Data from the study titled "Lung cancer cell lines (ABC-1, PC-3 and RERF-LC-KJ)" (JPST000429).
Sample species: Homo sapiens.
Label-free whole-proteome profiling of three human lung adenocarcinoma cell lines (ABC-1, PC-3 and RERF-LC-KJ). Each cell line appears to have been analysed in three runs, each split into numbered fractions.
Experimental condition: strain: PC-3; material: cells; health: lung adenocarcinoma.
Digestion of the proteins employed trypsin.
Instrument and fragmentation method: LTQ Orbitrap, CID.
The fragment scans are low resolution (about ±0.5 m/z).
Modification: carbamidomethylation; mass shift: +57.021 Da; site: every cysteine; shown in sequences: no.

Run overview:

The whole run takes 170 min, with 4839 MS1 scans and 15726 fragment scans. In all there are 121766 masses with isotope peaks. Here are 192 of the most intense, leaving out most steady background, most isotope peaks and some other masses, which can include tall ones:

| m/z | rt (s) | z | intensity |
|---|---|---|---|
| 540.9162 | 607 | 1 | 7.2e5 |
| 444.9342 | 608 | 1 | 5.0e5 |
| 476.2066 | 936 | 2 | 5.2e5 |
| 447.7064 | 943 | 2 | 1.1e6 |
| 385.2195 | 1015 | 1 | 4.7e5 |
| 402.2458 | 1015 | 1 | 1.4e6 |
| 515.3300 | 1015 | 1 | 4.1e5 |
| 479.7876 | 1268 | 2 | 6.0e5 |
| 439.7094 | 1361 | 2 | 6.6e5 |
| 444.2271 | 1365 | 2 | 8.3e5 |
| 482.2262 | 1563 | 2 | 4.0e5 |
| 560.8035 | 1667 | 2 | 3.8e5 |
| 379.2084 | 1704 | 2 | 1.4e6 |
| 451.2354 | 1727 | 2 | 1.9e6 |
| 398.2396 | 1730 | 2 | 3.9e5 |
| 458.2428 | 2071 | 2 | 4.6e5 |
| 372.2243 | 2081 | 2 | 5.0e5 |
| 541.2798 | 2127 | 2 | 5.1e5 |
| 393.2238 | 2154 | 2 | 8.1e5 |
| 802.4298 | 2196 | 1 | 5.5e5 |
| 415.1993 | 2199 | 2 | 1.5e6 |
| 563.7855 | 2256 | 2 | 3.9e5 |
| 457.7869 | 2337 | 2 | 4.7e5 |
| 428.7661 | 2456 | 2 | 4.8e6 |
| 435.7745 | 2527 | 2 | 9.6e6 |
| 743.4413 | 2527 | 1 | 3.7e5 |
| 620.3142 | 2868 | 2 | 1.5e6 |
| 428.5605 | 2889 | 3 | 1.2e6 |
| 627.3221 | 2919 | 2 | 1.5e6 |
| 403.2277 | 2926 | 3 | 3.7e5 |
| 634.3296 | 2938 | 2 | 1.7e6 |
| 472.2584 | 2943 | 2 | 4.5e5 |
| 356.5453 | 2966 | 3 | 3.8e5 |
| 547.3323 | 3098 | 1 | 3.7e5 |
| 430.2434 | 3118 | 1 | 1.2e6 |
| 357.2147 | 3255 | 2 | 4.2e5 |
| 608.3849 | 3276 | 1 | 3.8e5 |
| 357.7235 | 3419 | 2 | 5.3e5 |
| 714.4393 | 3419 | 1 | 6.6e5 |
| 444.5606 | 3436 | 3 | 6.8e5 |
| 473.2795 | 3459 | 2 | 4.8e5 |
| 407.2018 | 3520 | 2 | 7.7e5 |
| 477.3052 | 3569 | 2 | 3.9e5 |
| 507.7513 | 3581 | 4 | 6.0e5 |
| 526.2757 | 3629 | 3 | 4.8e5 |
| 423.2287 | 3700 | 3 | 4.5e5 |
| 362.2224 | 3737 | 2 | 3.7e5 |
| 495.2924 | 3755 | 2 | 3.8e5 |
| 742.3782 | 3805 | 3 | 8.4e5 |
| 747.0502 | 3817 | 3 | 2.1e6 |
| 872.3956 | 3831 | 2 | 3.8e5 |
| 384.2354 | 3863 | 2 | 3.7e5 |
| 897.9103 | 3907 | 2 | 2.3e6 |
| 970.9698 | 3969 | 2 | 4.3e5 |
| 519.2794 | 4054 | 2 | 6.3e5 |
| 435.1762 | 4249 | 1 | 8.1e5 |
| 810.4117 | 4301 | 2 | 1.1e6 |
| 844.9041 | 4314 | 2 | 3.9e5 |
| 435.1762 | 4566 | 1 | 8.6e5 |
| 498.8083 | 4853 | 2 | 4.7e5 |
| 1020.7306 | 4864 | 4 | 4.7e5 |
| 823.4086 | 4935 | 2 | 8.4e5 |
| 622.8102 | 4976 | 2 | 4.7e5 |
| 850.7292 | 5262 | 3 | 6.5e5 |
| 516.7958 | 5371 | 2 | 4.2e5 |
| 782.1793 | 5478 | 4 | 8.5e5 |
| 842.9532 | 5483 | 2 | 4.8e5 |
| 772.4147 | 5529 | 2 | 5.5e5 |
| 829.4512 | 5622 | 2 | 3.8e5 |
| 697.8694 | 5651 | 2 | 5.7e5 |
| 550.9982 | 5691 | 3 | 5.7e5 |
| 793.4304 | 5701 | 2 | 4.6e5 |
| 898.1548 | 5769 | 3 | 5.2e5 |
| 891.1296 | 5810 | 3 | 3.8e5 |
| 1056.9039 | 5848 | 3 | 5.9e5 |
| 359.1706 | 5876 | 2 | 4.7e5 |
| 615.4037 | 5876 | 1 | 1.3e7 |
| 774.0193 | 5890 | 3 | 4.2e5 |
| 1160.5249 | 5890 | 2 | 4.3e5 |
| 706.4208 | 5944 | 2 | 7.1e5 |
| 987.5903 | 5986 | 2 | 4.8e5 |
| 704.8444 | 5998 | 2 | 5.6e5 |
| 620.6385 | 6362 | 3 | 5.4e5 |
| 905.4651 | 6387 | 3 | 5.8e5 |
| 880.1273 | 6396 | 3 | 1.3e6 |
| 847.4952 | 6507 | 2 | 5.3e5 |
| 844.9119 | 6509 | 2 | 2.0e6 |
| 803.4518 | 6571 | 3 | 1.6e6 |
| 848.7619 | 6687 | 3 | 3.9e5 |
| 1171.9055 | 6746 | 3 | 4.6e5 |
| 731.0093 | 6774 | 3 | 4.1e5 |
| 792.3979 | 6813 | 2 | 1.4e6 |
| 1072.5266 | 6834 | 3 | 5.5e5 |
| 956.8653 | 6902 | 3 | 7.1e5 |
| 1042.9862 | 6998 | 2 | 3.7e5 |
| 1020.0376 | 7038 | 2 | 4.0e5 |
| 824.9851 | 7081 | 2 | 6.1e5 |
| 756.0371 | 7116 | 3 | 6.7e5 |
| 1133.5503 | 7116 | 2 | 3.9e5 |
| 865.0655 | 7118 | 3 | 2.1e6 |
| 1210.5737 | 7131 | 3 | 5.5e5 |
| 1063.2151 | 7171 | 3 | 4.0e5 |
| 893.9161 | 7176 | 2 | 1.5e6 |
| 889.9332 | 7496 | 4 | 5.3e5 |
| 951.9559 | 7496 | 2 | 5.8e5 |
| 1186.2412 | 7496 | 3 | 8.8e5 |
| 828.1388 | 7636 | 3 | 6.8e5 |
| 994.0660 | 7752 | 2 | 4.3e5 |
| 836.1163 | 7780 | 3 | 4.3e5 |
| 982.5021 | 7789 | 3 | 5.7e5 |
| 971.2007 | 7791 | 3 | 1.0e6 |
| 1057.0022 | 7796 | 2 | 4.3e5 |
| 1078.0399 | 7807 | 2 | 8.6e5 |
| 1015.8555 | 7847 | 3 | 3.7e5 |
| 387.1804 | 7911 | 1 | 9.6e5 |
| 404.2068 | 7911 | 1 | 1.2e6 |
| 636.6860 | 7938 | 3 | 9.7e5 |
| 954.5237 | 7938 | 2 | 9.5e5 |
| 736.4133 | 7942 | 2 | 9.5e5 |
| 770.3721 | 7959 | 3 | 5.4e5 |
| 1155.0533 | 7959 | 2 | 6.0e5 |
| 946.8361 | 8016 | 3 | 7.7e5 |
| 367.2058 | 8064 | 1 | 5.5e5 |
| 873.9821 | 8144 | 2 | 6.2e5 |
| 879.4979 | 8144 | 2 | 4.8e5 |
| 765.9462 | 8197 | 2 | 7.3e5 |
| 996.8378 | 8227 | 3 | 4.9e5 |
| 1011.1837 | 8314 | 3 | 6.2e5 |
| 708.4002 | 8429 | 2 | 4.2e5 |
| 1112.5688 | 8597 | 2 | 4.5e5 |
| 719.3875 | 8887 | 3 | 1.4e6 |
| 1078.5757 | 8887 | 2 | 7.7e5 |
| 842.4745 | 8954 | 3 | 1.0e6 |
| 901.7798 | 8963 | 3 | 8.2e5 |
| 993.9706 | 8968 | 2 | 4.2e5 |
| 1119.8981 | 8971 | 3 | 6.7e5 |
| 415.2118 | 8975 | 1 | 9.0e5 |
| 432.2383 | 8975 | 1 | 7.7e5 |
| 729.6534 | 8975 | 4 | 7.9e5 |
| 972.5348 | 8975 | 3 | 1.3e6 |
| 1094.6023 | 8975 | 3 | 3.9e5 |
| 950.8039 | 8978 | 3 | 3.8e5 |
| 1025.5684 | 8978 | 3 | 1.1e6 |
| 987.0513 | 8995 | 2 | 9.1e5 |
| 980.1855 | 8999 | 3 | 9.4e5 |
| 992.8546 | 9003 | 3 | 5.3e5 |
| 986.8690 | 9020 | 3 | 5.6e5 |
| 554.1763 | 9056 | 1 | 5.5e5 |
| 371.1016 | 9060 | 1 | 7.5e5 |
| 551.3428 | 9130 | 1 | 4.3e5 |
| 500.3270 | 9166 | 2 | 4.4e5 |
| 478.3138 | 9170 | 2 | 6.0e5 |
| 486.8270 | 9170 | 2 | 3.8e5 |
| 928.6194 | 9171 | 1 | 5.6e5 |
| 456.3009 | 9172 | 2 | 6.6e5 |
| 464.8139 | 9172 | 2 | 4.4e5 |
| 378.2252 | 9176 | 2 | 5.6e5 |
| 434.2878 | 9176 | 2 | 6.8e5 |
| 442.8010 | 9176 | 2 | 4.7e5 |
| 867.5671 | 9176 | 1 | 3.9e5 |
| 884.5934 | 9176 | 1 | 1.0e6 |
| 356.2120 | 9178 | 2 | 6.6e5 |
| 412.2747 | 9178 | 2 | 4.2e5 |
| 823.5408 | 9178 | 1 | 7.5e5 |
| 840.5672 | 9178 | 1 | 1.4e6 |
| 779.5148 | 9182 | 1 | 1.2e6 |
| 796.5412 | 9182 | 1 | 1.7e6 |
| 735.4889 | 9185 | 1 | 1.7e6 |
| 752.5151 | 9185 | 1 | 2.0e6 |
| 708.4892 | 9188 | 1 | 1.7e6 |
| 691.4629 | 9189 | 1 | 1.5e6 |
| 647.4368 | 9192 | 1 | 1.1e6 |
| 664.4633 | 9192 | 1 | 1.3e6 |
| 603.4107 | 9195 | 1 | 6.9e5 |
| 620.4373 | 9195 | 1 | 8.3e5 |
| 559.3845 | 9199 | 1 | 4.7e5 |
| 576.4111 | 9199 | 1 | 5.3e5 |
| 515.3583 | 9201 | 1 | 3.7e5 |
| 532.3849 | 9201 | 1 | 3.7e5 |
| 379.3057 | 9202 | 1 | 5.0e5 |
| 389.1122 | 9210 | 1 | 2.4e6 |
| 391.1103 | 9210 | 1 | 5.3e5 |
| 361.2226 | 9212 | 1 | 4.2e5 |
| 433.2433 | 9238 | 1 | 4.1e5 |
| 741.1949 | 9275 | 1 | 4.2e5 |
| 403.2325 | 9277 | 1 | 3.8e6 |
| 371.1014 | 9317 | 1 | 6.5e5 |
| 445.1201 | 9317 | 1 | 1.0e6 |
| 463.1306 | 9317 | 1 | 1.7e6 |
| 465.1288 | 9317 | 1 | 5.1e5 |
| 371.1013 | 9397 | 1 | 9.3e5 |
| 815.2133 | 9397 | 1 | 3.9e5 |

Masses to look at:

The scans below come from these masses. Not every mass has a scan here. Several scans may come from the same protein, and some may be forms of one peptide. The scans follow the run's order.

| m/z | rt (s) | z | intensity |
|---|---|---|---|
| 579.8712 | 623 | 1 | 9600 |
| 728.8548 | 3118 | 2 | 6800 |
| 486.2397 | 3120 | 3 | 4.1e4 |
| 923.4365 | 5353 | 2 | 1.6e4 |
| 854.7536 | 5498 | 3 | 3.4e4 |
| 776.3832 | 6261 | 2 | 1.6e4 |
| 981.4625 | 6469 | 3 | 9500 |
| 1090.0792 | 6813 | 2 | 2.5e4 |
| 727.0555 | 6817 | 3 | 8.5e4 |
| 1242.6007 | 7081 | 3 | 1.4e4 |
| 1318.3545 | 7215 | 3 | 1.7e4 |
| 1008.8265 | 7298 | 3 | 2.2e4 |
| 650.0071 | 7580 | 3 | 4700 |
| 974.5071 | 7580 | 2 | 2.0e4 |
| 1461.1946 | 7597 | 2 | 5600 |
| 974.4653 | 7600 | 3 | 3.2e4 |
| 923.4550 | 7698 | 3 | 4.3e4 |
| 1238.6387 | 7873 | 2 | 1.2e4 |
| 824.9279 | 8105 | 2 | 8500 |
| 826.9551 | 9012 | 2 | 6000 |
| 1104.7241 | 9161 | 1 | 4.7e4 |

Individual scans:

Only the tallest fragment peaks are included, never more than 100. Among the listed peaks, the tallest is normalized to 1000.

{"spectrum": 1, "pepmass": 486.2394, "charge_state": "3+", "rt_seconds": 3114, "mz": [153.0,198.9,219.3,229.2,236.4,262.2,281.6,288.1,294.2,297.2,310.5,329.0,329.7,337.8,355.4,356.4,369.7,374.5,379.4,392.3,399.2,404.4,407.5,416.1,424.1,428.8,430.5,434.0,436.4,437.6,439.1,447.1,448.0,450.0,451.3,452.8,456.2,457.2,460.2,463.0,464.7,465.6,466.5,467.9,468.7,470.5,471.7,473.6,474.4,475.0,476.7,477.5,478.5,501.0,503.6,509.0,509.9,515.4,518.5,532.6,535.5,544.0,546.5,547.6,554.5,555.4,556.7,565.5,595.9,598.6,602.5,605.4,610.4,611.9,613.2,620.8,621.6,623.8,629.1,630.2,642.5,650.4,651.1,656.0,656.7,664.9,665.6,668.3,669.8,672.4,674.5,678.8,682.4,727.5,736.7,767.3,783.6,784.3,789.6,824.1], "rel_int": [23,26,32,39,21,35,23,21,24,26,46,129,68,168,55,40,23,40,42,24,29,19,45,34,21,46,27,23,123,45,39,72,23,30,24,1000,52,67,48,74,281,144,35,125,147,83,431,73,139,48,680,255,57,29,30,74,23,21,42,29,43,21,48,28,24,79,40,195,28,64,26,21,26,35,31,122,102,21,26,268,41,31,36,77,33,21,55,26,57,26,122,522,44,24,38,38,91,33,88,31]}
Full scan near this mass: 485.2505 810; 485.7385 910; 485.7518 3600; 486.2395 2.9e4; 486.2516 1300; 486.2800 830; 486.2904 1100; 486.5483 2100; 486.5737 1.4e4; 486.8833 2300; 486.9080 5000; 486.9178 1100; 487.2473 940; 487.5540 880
Assigned peaks: 546.5 = y4 | 674.5 = y5 | 337.8 = y5^2 | 789.6 = y6 | 565.5 = y9^2 | 630.2 = y10^2 | 678.8 = y11^2 | 452.8 = y11^3 | 555.4 = b5 | 783.6 = b7
Best candidate: TPELNLDQFHDK
How sure: high

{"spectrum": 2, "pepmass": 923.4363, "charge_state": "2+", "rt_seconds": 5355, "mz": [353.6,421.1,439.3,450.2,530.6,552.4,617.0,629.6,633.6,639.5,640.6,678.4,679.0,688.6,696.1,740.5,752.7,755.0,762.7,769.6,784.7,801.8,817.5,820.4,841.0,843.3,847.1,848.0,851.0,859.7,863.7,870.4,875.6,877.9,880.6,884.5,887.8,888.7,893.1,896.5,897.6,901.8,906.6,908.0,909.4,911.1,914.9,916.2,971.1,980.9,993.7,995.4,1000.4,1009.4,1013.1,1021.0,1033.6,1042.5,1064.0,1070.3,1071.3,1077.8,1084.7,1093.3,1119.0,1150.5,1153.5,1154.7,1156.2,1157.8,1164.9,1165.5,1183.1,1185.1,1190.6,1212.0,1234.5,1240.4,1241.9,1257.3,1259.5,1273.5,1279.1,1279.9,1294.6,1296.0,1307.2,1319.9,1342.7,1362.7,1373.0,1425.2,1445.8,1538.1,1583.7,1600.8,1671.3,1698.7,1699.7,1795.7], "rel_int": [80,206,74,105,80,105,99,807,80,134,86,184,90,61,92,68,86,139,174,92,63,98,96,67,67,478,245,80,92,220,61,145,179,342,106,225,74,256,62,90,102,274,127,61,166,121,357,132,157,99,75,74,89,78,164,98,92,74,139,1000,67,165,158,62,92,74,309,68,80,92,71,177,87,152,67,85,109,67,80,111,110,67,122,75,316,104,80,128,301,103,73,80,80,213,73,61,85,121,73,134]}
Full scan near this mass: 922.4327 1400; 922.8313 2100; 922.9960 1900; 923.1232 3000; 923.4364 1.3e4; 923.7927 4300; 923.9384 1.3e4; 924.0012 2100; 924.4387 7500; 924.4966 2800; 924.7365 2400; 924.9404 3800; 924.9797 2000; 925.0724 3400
Assigned peaks: 633.6 = y5 | 875.6 = y7 | 1150.5 = y9 | 1294.6 = y11 | 755.0 = y13^2 | 820.4 = y14^2 | 439.3 = b3 | 552.4 = b4 | 639.5 = b5 | 843.3 = b7 | 1084.7 = b9 | 1342.7 = b11 | 1190.6 = y10-NH3 | 421.1 = b3-H2O | 678.4 = b6-H2O | 914.9 = p-H2O^2
Best candidate: [Carbamyl]-YMTISGFQIEETIDR
How sure: fairly high

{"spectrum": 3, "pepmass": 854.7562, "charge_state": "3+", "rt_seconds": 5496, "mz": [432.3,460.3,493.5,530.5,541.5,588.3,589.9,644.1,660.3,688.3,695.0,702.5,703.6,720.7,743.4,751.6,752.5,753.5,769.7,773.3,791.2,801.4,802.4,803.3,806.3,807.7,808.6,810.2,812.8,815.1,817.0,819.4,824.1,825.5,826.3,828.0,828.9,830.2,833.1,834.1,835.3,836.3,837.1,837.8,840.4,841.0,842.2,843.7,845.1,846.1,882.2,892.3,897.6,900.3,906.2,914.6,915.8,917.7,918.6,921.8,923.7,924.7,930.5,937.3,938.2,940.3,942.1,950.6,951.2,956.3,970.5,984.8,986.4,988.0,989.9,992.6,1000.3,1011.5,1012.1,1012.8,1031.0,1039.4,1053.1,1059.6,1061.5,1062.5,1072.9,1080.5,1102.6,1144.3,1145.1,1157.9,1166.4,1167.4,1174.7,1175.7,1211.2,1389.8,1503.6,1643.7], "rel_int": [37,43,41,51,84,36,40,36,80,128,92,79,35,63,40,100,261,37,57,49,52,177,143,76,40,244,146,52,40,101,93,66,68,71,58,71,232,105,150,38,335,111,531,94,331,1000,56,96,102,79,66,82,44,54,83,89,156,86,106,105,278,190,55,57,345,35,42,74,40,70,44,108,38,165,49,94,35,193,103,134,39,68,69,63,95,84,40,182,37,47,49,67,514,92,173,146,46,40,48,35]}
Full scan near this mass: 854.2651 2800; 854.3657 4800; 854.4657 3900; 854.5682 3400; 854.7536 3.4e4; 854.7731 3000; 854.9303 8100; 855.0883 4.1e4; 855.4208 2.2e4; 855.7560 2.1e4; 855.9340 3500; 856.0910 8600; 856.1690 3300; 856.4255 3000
Assigned peaks: 460.3 = y4 | 1059.6 = y9 | 1174.7 = y10 | 751.6 = y13^2 | 938.2 = y16^2 | 1011.5 = y17^2 | 1080.5 = y18^2 | 807.7 = y20^3 | 541.5 = b4 | 688.3 = b5 | 801.4 = b6 | 914.6 = b7 | 1061.5 = b8 | 906.2 = b15^2 | 1166.4 = b19^2 | 840.4 = b14-H2O^2 | 752.5 = y6 or b12^2
Best candidate: [Carbamyl]-VNFHFILFNNVDGHLYELDGR
How sure: medium

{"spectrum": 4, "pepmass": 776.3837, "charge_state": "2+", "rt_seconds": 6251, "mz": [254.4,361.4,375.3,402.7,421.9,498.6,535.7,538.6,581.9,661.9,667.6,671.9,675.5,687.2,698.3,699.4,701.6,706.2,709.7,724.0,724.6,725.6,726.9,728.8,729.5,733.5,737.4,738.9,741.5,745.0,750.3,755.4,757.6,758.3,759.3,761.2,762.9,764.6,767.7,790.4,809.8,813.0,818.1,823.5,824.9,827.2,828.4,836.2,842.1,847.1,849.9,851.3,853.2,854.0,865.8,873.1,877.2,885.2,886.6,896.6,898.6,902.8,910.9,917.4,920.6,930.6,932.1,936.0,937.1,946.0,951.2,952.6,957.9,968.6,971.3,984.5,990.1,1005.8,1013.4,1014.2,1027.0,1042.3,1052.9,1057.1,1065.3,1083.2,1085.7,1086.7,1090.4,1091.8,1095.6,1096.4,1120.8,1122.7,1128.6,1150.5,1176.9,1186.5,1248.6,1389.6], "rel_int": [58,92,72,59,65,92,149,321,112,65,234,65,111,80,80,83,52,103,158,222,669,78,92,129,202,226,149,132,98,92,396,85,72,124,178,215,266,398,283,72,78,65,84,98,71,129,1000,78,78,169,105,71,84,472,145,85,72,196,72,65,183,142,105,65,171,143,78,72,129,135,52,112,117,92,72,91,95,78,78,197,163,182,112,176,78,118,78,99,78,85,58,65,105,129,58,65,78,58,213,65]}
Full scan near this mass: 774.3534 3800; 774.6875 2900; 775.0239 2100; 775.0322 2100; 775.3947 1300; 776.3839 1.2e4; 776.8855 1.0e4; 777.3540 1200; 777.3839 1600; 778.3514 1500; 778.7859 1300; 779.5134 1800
Assigned peaks: 375.3 = y3 | 538.6 = y4 | 724.6 = y6 | 823.5 = y7 | 1122.7 = y9 | 729.5 = b6 | 828.4 = b7 | 1248.6 = b11 | 706.2 = y6-H2O | 725.6 = y6 13C
Best candidate: [Carbamyl]-AAMIWIVGEYAER
How sure: fairly high

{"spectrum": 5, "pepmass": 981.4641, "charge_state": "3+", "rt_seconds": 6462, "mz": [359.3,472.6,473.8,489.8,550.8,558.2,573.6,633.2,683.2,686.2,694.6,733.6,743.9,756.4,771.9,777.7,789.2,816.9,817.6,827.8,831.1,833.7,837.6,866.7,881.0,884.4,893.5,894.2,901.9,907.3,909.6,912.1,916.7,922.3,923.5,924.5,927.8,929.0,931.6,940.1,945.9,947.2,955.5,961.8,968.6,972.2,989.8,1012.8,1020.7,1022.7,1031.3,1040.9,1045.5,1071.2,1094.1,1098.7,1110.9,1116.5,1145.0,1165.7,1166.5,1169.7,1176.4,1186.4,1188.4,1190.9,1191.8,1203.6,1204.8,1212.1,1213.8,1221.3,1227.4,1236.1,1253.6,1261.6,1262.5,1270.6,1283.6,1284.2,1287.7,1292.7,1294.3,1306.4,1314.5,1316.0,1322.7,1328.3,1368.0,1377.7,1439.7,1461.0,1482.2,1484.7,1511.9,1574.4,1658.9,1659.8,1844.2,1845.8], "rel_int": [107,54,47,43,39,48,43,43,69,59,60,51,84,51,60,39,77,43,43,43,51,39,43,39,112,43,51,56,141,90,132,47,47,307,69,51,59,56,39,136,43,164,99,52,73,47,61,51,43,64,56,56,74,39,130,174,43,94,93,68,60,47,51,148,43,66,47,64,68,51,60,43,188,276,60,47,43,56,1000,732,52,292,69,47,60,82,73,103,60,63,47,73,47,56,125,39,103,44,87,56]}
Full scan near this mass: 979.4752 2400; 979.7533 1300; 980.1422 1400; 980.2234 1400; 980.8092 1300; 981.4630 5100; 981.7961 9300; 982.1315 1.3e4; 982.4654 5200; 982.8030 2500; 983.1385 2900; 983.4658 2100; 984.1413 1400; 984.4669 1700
Assigned peaks: 359.3 = y3 | 573.6 = y5 | 1098.7 = y9 | 1283.6 = y20^2 | 733.6 = b6 | 1261.6 = b10 | 1511.9 = b12 | 756.4 = b12^2 | 1658.9 = b13 | 1236.1 = b19^2 | 1292.7 = b20^2 | 1227.4 = b19-H2O^2 | 1262.5 = b10 13C | 1659.8 = b13 13C
Best candidate: [Carbamyl]-FGEENIEVYHSYFWPLEWTIPSR
How sure: fairly high

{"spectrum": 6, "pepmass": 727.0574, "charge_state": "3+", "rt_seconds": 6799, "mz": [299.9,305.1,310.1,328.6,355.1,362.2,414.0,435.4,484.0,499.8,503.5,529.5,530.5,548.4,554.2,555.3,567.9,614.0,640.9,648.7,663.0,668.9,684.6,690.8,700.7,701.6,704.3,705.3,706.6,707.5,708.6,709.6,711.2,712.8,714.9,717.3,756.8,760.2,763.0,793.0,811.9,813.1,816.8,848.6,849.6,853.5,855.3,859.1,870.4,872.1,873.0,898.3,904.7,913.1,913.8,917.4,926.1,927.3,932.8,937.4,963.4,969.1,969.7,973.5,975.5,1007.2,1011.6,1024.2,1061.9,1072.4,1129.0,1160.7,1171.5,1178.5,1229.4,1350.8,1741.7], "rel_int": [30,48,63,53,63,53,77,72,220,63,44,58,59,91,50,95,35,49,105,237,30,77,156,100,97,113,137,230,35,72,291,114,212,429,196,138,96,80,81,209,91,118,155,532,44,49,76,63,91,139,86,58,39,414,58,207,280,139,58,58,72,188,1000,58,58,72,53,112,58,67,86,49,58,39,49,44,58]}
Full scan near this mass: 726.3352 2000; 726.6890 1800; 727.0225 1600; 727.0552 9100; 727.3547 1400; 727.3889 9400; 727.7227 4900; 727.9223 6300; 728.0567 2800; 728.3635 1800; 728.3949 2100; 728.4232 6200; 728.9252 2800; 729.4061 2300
Assigned peaks: 711.2 = y6 | 554.2 = y10^2 | 813.1 = y14^2 | 848.6 = y15^2 | 913.1 = y16^2 | 969.7 = y17^2 | 355.1 = b3 | 484.0 = b4 | 555.3 = b5 | 1072.4 = b9
Best candidate: [Carbamyl]-VVIEACDELGIILAHTNLR
How sure: fairly high

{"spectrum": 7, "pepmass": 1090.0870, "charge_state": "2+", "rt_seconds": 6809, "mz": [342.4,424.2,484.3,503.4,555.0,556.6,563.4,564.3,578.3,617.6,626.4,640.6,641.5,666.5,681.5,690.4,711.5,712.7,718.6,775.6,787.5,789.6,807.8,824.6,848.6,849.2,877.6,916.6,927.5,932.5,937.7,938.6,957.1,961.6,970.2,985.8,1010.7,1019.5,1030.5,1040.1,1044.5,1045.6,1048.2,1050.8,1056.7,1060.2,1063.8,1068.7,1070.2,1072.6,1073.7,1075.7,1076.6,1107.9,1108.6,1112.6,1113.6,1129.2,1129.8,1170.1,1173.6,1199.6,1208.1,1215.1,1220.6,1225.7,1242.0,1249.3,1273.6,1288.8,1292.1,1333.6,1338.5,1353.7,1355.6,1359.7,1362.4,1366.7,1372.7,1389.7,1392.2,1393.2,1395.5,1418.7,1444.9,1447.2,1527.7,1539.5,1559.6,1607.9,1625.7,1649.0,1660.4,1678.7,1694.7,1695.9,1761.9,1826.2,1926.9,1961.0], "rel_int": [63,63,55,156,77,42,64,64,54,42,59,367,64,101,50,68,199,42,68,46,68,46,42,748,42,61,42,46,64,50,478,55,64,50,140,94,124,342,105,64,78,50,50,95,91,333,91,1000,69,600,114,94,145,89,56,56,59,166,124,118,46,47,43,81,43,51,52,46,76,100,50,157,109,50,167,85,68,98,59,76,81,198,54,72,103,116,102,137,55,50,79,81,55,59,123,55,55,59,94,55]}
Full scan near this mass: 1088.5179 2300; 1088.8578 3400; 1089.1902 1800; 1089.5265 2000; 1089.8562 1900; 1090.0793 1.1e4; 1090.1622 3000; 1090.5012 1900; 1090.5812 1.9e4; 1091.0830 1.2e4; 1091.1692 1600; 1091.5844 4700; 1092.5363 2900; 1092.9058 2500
Same neutral mass as scan 6, in a different charge state and at about the same time. Recurring here: that scan's b4, b9, y6 and y15^2.
Assigned peaks: 503.4 = y4 | 640.6 = y5 | 711.5 = y6 | 824.6 = y7 | 937.7 = y8 | 1050.8 = y9 | 1107.9 = y10 | 848.6 = y15^2 | 1019.5 = y18^2 | 484.3 = b4 | 1072.6 = b9 | 1129.8 = b10 | 1355.6 = b12 | 666.5 = y12-H2O^2 | 1607.9 = y14-NH3 | 1649.0 = a15 | 641.5 = y5 13C | 712.7 = y6 13C | 938.6 = y8 13C | 1073.7 = b9 13C
Best candidate: [Carbamyl]-VVIEACDELGIILAHTNLR
How sure: fairly high

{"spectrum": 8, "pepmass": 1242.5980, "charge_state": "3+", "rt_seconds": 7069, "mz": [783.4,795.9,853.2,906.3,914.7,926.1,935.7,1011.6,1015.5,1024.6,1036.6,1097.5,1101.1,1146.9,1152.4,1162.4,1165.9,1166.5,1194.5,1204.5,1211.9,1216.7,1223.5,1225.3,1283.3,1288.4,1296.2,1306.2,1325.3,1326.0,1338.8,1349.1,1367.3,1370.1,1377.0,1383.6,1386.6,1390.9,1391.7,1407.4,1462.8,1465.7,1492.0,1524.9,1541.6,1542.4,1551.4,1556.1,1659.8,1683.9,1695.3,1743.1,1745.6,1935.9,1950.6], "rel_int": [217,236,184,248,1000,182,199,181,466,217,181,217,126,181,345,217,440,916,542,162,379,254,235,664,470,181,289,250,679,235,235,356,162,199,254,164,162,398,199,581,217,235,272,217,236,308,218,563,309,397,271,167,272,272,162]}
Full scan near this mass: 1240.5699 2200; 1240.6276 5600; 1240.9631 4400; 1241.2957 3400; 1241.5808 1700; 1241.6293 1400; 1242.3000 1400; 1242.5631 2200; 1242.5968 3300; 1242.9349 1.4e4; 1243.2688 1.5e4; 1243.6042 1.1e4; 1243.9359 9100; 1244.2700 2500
Assigned peaks: 914.7 = y9 | 1338.8 = y13 | 783.4 = y16^2 | 926.1 = y19^2 | 1283.3 = y26^2 | 1383.6 = y28^2 | 1024.6 = b18^2 | 1166.5 = b21^2 | 1194.5 = b22^2 | 1223.5 = b23^2 | 1325.3 = b25^2 | 1556.1 = b29^2 | 1683.9 = b32^2 | 1015.5 = b18-H2O^2
Best candidate: MWGWLWTEAGAQSELETALGIGGFGYPAMAAINAR
How sure: low

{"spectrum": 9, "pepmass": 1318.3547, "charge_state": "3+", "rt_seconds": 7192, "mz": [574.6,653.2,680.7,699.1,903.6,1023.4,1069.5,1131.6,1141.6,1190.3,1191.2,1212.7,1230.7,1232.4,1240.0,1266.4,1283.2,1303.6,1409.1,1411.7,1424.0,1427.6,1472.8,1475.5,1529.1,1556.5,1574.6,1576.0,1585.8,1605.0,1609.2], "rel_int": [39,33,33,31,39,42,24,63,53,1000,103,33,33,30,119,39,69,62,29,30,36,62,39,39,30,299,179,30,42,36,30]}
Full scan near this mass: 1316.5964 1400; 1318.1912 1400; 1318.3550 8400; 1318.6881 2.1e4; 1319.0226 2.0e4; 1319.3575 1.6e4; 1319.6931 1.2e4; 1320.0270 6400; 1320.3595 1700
Assigned peaks: 1212.7 = y10 | 1472.8 = y12 | 1585.8 = y13 | 1141.6 = y20^2 | 1190.3 = y21^2 | 1240.0 = y22^2 | 1283.2 = y23^2 | 1411.7 = y26^2 | 1131.6 = b10 | 1574.6 = b15 | 1556.5 = b15-H2O
Best candidate: FVDVLGLEEESLGSVPAPACALLLLFPLTAQHENFR
How sure: fairly high

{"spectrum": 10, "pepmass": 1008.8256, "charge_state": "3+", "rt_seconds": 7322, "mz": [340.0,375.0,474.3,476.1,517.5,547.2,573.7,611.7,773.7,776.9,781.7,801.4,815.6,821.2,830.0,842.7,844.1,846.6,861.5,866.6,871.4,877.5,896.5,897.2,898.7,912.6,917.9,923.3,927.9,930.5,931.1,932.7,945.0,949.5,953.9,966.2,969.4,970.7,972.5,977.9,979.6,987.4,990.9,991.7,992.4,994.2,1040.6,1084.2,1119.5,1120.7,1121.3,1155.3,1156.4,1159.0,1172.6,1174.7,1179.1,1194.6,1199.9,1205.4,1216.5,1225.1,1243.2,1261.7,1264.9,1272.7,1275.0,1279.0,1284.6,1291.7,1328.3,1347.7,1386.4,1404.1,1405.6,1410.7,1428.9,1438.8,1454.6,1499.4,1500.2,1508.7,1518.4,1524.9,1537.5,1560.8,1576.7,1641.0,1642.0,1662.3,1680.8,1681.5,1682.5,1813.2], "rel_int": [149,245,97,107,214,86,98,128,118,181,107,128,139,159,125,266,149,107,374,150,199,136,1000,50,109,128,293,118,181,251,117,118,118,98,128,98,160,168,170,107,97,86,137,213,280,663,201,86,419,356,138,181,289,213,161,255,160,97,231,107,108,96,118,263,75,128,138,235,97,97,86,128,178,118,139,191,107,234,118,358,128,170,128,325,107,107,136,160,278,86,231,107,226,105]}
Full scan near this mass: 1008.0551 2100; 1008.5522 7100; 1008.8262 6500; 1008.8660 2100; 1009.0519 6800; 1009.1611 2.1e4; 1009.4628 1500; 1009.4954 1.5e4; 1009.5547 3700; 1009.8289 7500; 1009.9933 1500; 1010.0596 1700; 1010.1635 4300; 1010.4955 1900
Assigned peaks: 340.0 = y3 | 871.4 = y15^2 | 1179.1 = y20^2 | 969.4 = b8 | 821.2 = b14^2 | 1225.1 = b21^2
Best candidate: NHVMEGDWDKAENDLNELKPLVHSPH
How sure: fairly high

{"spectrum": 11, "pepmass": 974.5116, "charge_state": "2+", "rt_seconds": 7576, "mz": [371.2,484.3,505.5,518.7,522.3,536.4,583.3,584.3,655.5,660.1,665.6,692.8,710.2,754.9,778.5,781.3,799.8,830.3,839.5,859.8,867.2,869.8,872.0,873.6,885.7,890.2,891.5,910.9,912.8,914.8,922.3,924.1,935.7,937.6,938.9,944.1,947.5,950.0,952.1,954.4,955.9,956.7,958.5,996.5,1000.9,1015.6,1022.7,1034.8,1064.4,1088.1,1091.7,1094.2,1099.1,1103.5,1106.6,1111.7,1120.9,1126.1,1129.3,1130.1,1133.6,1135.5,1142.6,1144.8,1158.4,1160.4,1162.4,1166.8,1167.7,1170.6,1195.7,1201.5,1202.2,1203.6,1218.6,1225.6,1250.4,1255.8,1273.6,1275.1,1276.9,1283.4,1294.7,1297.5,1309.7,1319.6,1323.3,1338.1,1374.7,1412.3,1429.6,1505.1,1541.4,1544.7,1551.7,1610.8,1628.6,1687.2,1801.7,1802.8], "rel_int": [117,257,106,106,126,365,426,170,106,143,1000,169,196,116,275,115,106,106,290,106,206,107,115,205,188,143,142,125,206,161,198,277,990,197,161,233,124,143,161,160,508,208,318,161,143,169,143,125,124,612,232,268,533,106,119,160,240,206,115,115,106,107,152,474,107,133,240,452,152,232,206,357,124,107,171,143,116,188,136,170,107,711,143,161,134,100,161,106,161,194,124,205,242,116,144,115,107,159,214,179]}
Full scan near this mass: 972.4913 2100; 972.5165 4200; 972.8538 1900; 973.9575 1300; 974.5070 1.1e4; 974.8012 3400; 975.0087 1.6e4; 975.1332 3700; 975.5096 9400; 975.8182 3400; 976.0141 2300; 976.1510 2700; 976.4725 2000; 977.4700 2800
Assigned peaks: 536.4 = y4 | 665.6 = y5 | 778.5 = y6 | 1166.8 = y10 | 1294.7 = y11 | 371.2 = b3 | 484.3 = b4 | 583.3 = b5 | 839.5 = b8 | 1170.6 = b11 | 1283.4 = b12 | 1801.7 = b16 | 584.3 = b5 13C | 1167.7 = y10 13C | 1802.8 = b16 13C
Best candidate: [Carbamyl]-DVLLVAQGEMALEEFLK
How sure: fairly high

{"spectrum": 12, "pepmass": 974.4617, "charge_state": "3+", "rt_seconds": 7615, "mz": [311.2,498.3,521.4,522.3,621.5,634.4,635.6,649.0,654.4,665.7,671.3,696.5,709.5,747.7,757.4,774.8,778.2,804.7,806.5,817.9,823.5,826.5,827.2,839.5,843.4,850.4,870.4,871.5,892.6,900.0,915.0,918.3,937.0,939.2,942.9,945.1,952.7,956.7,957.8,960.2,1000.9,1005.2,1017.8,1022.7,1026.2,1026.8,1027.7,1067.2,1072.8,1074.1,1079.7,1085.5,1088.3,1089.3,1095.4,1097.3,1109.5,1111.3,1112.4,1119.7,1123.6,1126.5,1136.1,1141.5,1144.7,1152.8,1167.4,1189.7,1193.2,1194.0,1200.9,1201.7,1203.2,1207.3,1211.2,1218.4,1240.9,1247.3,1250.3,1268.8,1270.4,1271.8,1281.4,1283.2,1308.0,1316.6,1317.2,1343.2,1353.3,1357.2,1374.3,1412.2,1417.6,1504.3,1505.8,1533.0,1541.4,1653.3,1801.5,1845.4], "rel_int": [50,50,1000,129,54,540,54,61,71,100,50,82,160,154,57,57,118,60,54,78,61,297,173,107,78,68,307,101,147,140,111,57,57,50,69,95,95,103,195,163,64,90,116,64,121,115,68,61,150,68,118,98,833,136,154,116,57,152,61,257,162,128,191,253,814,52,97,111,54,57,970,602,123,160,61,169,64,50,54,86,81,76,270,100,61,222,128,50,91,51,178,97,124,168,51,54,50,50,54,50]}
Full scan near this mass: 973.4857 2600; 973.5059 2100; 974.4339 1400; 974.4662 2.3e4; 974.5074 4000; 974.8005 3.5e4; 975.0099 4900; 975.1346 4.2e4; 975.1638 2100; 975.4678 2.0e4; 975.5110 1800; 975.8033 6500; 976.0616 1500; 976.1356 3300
Assigned peaks: 521.4 = y4 | 634.4 = y5 | 747.7 = y6 | 1123.6 = y9 | 709.5 = y11^2 | 823.5 = y13^2 | 1026.8 = y17^2 | 1119.7 = y18^2 | 1240.9 = y20^2 | 870.4 = b8 | 1189.7 = b11 | 696.5 = b13^2 | 826.5 = b15^2 | 900.0 = b16^2 | 1088.3 = b19^2 | 1144.7 = b20^2 | 1200.9 = b21^2 | 1281.4 = b22^2 | 1374.3 = b24^2 | 311.2 = b4-H2O | 1308.0 = b23-H2O^2 | 957.8 = b17^2 or b9 | 1316.6 = b23^2 or y22-H2O^2 | 1417.6 = y11 or y24^2 | 522.3 = y4 13C | 635.6 = y5 13C | 871.5 = b8 13C
Best candidate: SAIGLELWSMTSDIFFDNFIICADR
How sure: high

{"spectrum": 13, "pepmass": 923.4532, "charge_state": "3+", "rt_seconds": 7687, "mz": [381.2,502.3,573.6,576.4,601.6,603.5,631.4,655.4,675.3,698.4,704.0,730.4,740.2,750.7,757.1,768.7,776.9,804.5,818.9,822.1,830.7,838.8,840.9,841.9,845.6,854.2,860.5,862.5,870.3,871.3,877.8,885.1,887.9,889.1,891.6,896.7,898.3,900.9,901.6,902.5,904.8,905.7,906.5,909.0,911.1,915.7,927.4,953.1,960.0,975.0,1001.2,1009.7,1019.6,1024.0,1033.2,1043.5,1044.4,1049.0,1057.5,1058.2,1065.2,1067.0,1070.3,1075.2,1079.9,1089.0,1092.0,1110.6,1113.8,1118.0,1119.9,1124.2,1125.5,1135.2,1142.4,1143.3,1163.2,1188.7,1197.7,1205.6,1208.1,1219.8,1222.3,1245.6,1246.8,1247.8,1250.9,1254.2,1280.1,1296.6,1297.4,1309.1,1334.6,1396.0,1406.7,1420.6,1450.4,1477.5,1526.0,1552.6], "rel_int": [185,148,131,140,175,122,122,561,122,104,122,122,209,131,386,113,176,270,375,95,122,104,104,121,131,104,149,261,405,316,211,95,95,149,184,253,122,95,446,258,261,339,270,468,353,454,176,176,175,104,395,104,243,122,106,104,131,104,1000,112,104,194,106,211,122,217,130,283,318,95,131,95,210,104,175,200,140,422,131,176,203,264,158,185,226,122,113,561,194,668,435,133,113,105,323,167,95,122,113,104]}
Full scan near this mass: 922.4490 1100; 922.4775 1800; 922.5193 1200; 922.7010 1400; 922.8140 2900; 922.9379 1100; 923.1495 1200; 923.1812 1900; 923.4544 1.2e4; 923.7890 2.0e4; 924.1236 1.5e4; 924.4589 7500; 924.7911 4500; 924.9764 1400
Assigned peaks: 655.4 = y5 | 915.7 = y7 | 1197.7 = y21^2 | 1406.7 = b13 | 704.0 = b13^2 | 1001.2 = b18^2 | 1057.5 = b19^2 | 1188.7 = b21^2 | 1254.2 = b22^2
Best candidate: [Carbamyl]-IMSLVDPNHSGLVTFQAFIDFMSR
How sure: very low

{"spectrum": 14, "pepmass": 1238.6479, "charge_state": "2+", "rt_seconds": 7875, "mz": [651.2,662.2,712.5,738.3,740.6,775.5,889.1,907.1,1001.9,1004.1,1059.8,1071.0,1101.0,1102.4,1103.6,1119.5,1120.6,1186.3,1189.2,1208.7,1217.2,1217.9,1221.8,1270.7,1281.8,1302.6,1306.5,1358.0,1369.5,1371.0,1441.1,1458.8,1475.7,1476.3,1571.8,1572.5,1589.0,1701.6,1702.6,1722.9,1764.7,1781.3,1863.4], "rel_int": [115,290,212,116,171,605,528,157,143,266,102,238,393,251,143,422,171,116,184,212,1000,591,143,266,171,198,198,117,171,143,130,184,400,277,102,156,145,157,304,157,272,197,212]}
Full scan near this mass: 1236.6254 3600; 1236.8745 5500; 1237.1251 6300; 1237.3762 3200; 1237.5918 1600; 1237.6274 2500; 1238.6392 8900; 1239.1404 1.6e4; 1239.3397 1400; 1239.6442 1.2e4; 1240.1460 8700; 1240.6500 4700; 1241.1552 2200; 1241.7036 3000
Assigned peaks: -
Best candidate: unassigned

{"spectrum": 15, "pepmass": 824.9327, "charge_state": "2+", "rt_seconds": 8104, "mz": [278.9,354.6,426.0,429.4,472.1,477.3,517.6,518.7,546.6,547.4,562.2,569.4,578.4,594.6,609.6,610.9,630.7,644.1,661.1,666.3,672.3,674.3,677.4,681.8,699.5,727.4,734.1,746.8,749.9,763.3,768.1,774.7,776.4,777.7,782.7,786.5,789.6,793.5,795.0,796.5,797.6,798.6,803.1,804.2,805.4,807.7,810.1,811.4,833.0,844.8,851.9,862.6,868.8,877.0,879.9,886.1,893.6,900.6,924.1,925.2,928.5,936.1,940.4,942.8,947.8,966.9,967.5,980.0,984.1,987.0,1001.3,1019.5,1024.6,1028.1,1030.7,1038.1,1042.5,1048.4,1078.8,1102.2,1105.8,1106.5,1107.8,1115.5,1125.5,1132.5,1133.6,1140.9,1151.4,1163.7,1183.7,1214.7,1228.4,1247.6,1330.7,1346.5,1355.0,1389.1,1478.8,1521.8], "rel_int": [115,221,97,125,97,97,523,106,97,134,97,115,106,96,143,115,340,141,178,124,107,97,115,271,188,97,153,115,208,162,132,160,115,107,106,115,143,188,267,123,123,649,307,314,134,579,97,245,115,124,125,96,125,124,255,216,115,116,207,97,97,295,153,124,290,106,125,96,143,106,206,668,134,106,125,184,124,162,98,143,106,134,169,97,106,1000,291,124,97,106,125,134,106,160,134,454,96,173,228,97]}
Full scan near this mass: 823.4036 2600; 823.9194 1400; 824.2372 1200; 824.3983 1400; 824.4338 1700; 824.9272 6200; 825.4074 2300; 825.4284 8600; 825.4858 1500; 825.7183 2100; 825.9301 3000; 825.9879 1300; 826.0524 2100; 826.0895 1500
Assigned peaks: 517.6 = y4 | 630.7 = y5 | 1030.7 = y8 | 472.1 = b4 | 734.1 = b6 | 1019.5 = b8 | 1132.5 = b9 | 1247.6 = b10 | 1346.5 = b11 | 518.7 = y4 13C | 1133.6 = b9 13C
Best candidate: [Carbamyl]-IMALFDVWIDVQR
How sure: fairly high

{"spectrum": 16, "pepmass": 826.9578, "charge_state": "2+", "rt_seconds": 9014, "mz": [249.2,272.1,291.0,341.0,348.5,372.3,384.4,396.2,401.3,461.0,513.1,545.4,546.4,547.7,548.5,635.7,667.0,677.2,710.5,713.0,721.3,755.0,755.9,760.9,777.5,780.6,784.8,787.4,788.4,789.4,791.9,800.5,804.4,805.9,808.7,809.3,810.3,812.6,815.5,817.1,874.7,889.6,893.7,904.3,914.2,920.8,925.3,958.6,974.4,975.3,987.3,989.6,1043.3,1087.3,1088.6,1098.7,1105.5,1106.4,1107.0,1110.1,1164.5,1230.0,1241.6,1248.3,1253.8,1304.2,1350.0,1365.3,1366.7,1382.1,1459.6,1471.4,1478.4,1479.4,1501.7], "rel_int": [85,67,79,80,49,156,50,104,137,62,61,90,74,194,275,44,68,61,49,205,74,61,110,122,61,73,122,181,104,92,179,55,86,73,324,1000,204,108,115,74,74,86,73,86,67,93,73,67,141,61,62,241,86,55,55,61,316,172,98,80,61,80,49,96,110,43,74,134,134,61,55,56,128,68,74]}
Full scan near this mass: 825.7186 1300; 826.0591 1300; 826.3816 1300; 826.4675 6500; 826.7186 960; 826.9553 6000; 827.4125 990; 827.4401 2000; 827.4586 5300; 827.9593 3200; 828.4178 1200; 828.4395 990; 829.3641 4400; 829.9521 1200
Assigned peaks: 401.3 = y3 | 548.5 = y4 | 677.2 = b5 | 1105.5 = b9 | 958.6 = y8-H2O | 545.4 = y9-H2O^2 | 974.4 = b8-H2O | 975.3 = b8-H2O 13C | 1106.4 = b9 13C
Best candidate: [Carbamyl]-FIELMDTVIFILR
How sure: fairly high

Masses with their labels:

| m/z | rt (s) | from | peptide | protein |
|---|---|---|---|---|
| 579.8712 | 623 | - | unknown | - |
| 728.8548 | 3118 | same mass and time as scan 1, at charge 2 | TPELNLDQFHDK | CANX |
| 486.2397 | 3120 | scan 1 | TPELNLDQFHDK | CANX |
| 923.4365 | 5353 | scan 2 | [Carbamyl]-YMTISGFQIEETIDR | ANXA5 |
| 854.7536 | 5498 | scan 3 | [Carbamyl]-VNFHFILFNNVDGHLYELDGR (uncertain) | UCHL1, if the peptide is right |
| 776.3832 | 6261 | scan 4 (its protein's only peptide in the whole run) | [Carbamyl]-AAMIWIVGEYAER | AP2B1 (or a close relative) (rests on one peptide) |
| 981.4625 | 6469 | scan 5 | [Carbamyl]-FGEENIEVYHSYFWPLEWTIPSR | TXNRD1 |
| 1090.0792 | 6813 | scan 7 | [Carbamyl]-VVIEACDELGIILAHTNLR | ATIC |
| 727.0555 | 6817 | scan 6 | [Carbamyl]-VVIEACDELGIILAHTNLR | ATIC |
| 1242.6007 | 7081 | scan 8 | MWGWLWTEAGAQSELETALGIGGFGYPAMAAINAR (uncertain) | PDIA6, if the peptide is right |
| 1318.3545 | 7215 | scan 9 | FVDVLGLEEESLGSVPAPACALLLLFPLTAQHENFR | UCHL1 |
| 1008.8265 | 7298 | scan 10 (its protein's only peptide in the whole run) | NHVMEGDWDKAENDLNELKPLVHSPH | WDR26 (rests on one peptide) |
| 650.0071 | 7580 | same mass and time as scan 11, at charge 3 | [Carbamyl]-DVLLVAQGEMALEEFLK | DYNC1H1 |
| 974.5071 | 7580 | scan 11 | [Carbamyl]-DVLLVAQGEMALEEFLK | DYNC1H1 |
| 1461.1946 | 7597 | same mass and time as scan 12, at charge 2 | SAIGLELWSMTSDIFFDNFIICADR | CANX |
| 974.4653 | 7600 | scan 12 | SAIGLELWSMTSDIFFDNFIICADR | CANX |
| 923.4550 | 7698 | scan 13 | [Carbamyl]-IMSLVDPNHSGLVTFQAFIDFMSR (only a guess) | ACTN4, if the peptide is right |
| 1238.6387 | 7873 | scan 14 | unknown | - |
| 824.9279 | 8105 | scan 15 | [Carbamyl]-IMALFDVWIDVQR | DYNC1H1 |
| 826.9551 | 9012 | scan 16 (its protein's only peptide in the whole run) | [Carbamyl]-FIELMDTVIFILR | ELOVL1 (rests on one peptide) |
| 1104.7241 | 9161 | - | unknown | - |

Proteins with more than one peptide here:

- Scans 1 and 12: 2 peptides of Calnexin (CANX, P27824). These scans cover residues 171-182 and 420-444 of its 592 residues.
- Scans 11 and 15: 2 peptides of Cytoplasmic dynein 1 heavy chain 1 (DYNC1H1, Q14204). These scans cover residues 1448-1464 and 1530-1542 of its 4646 residues.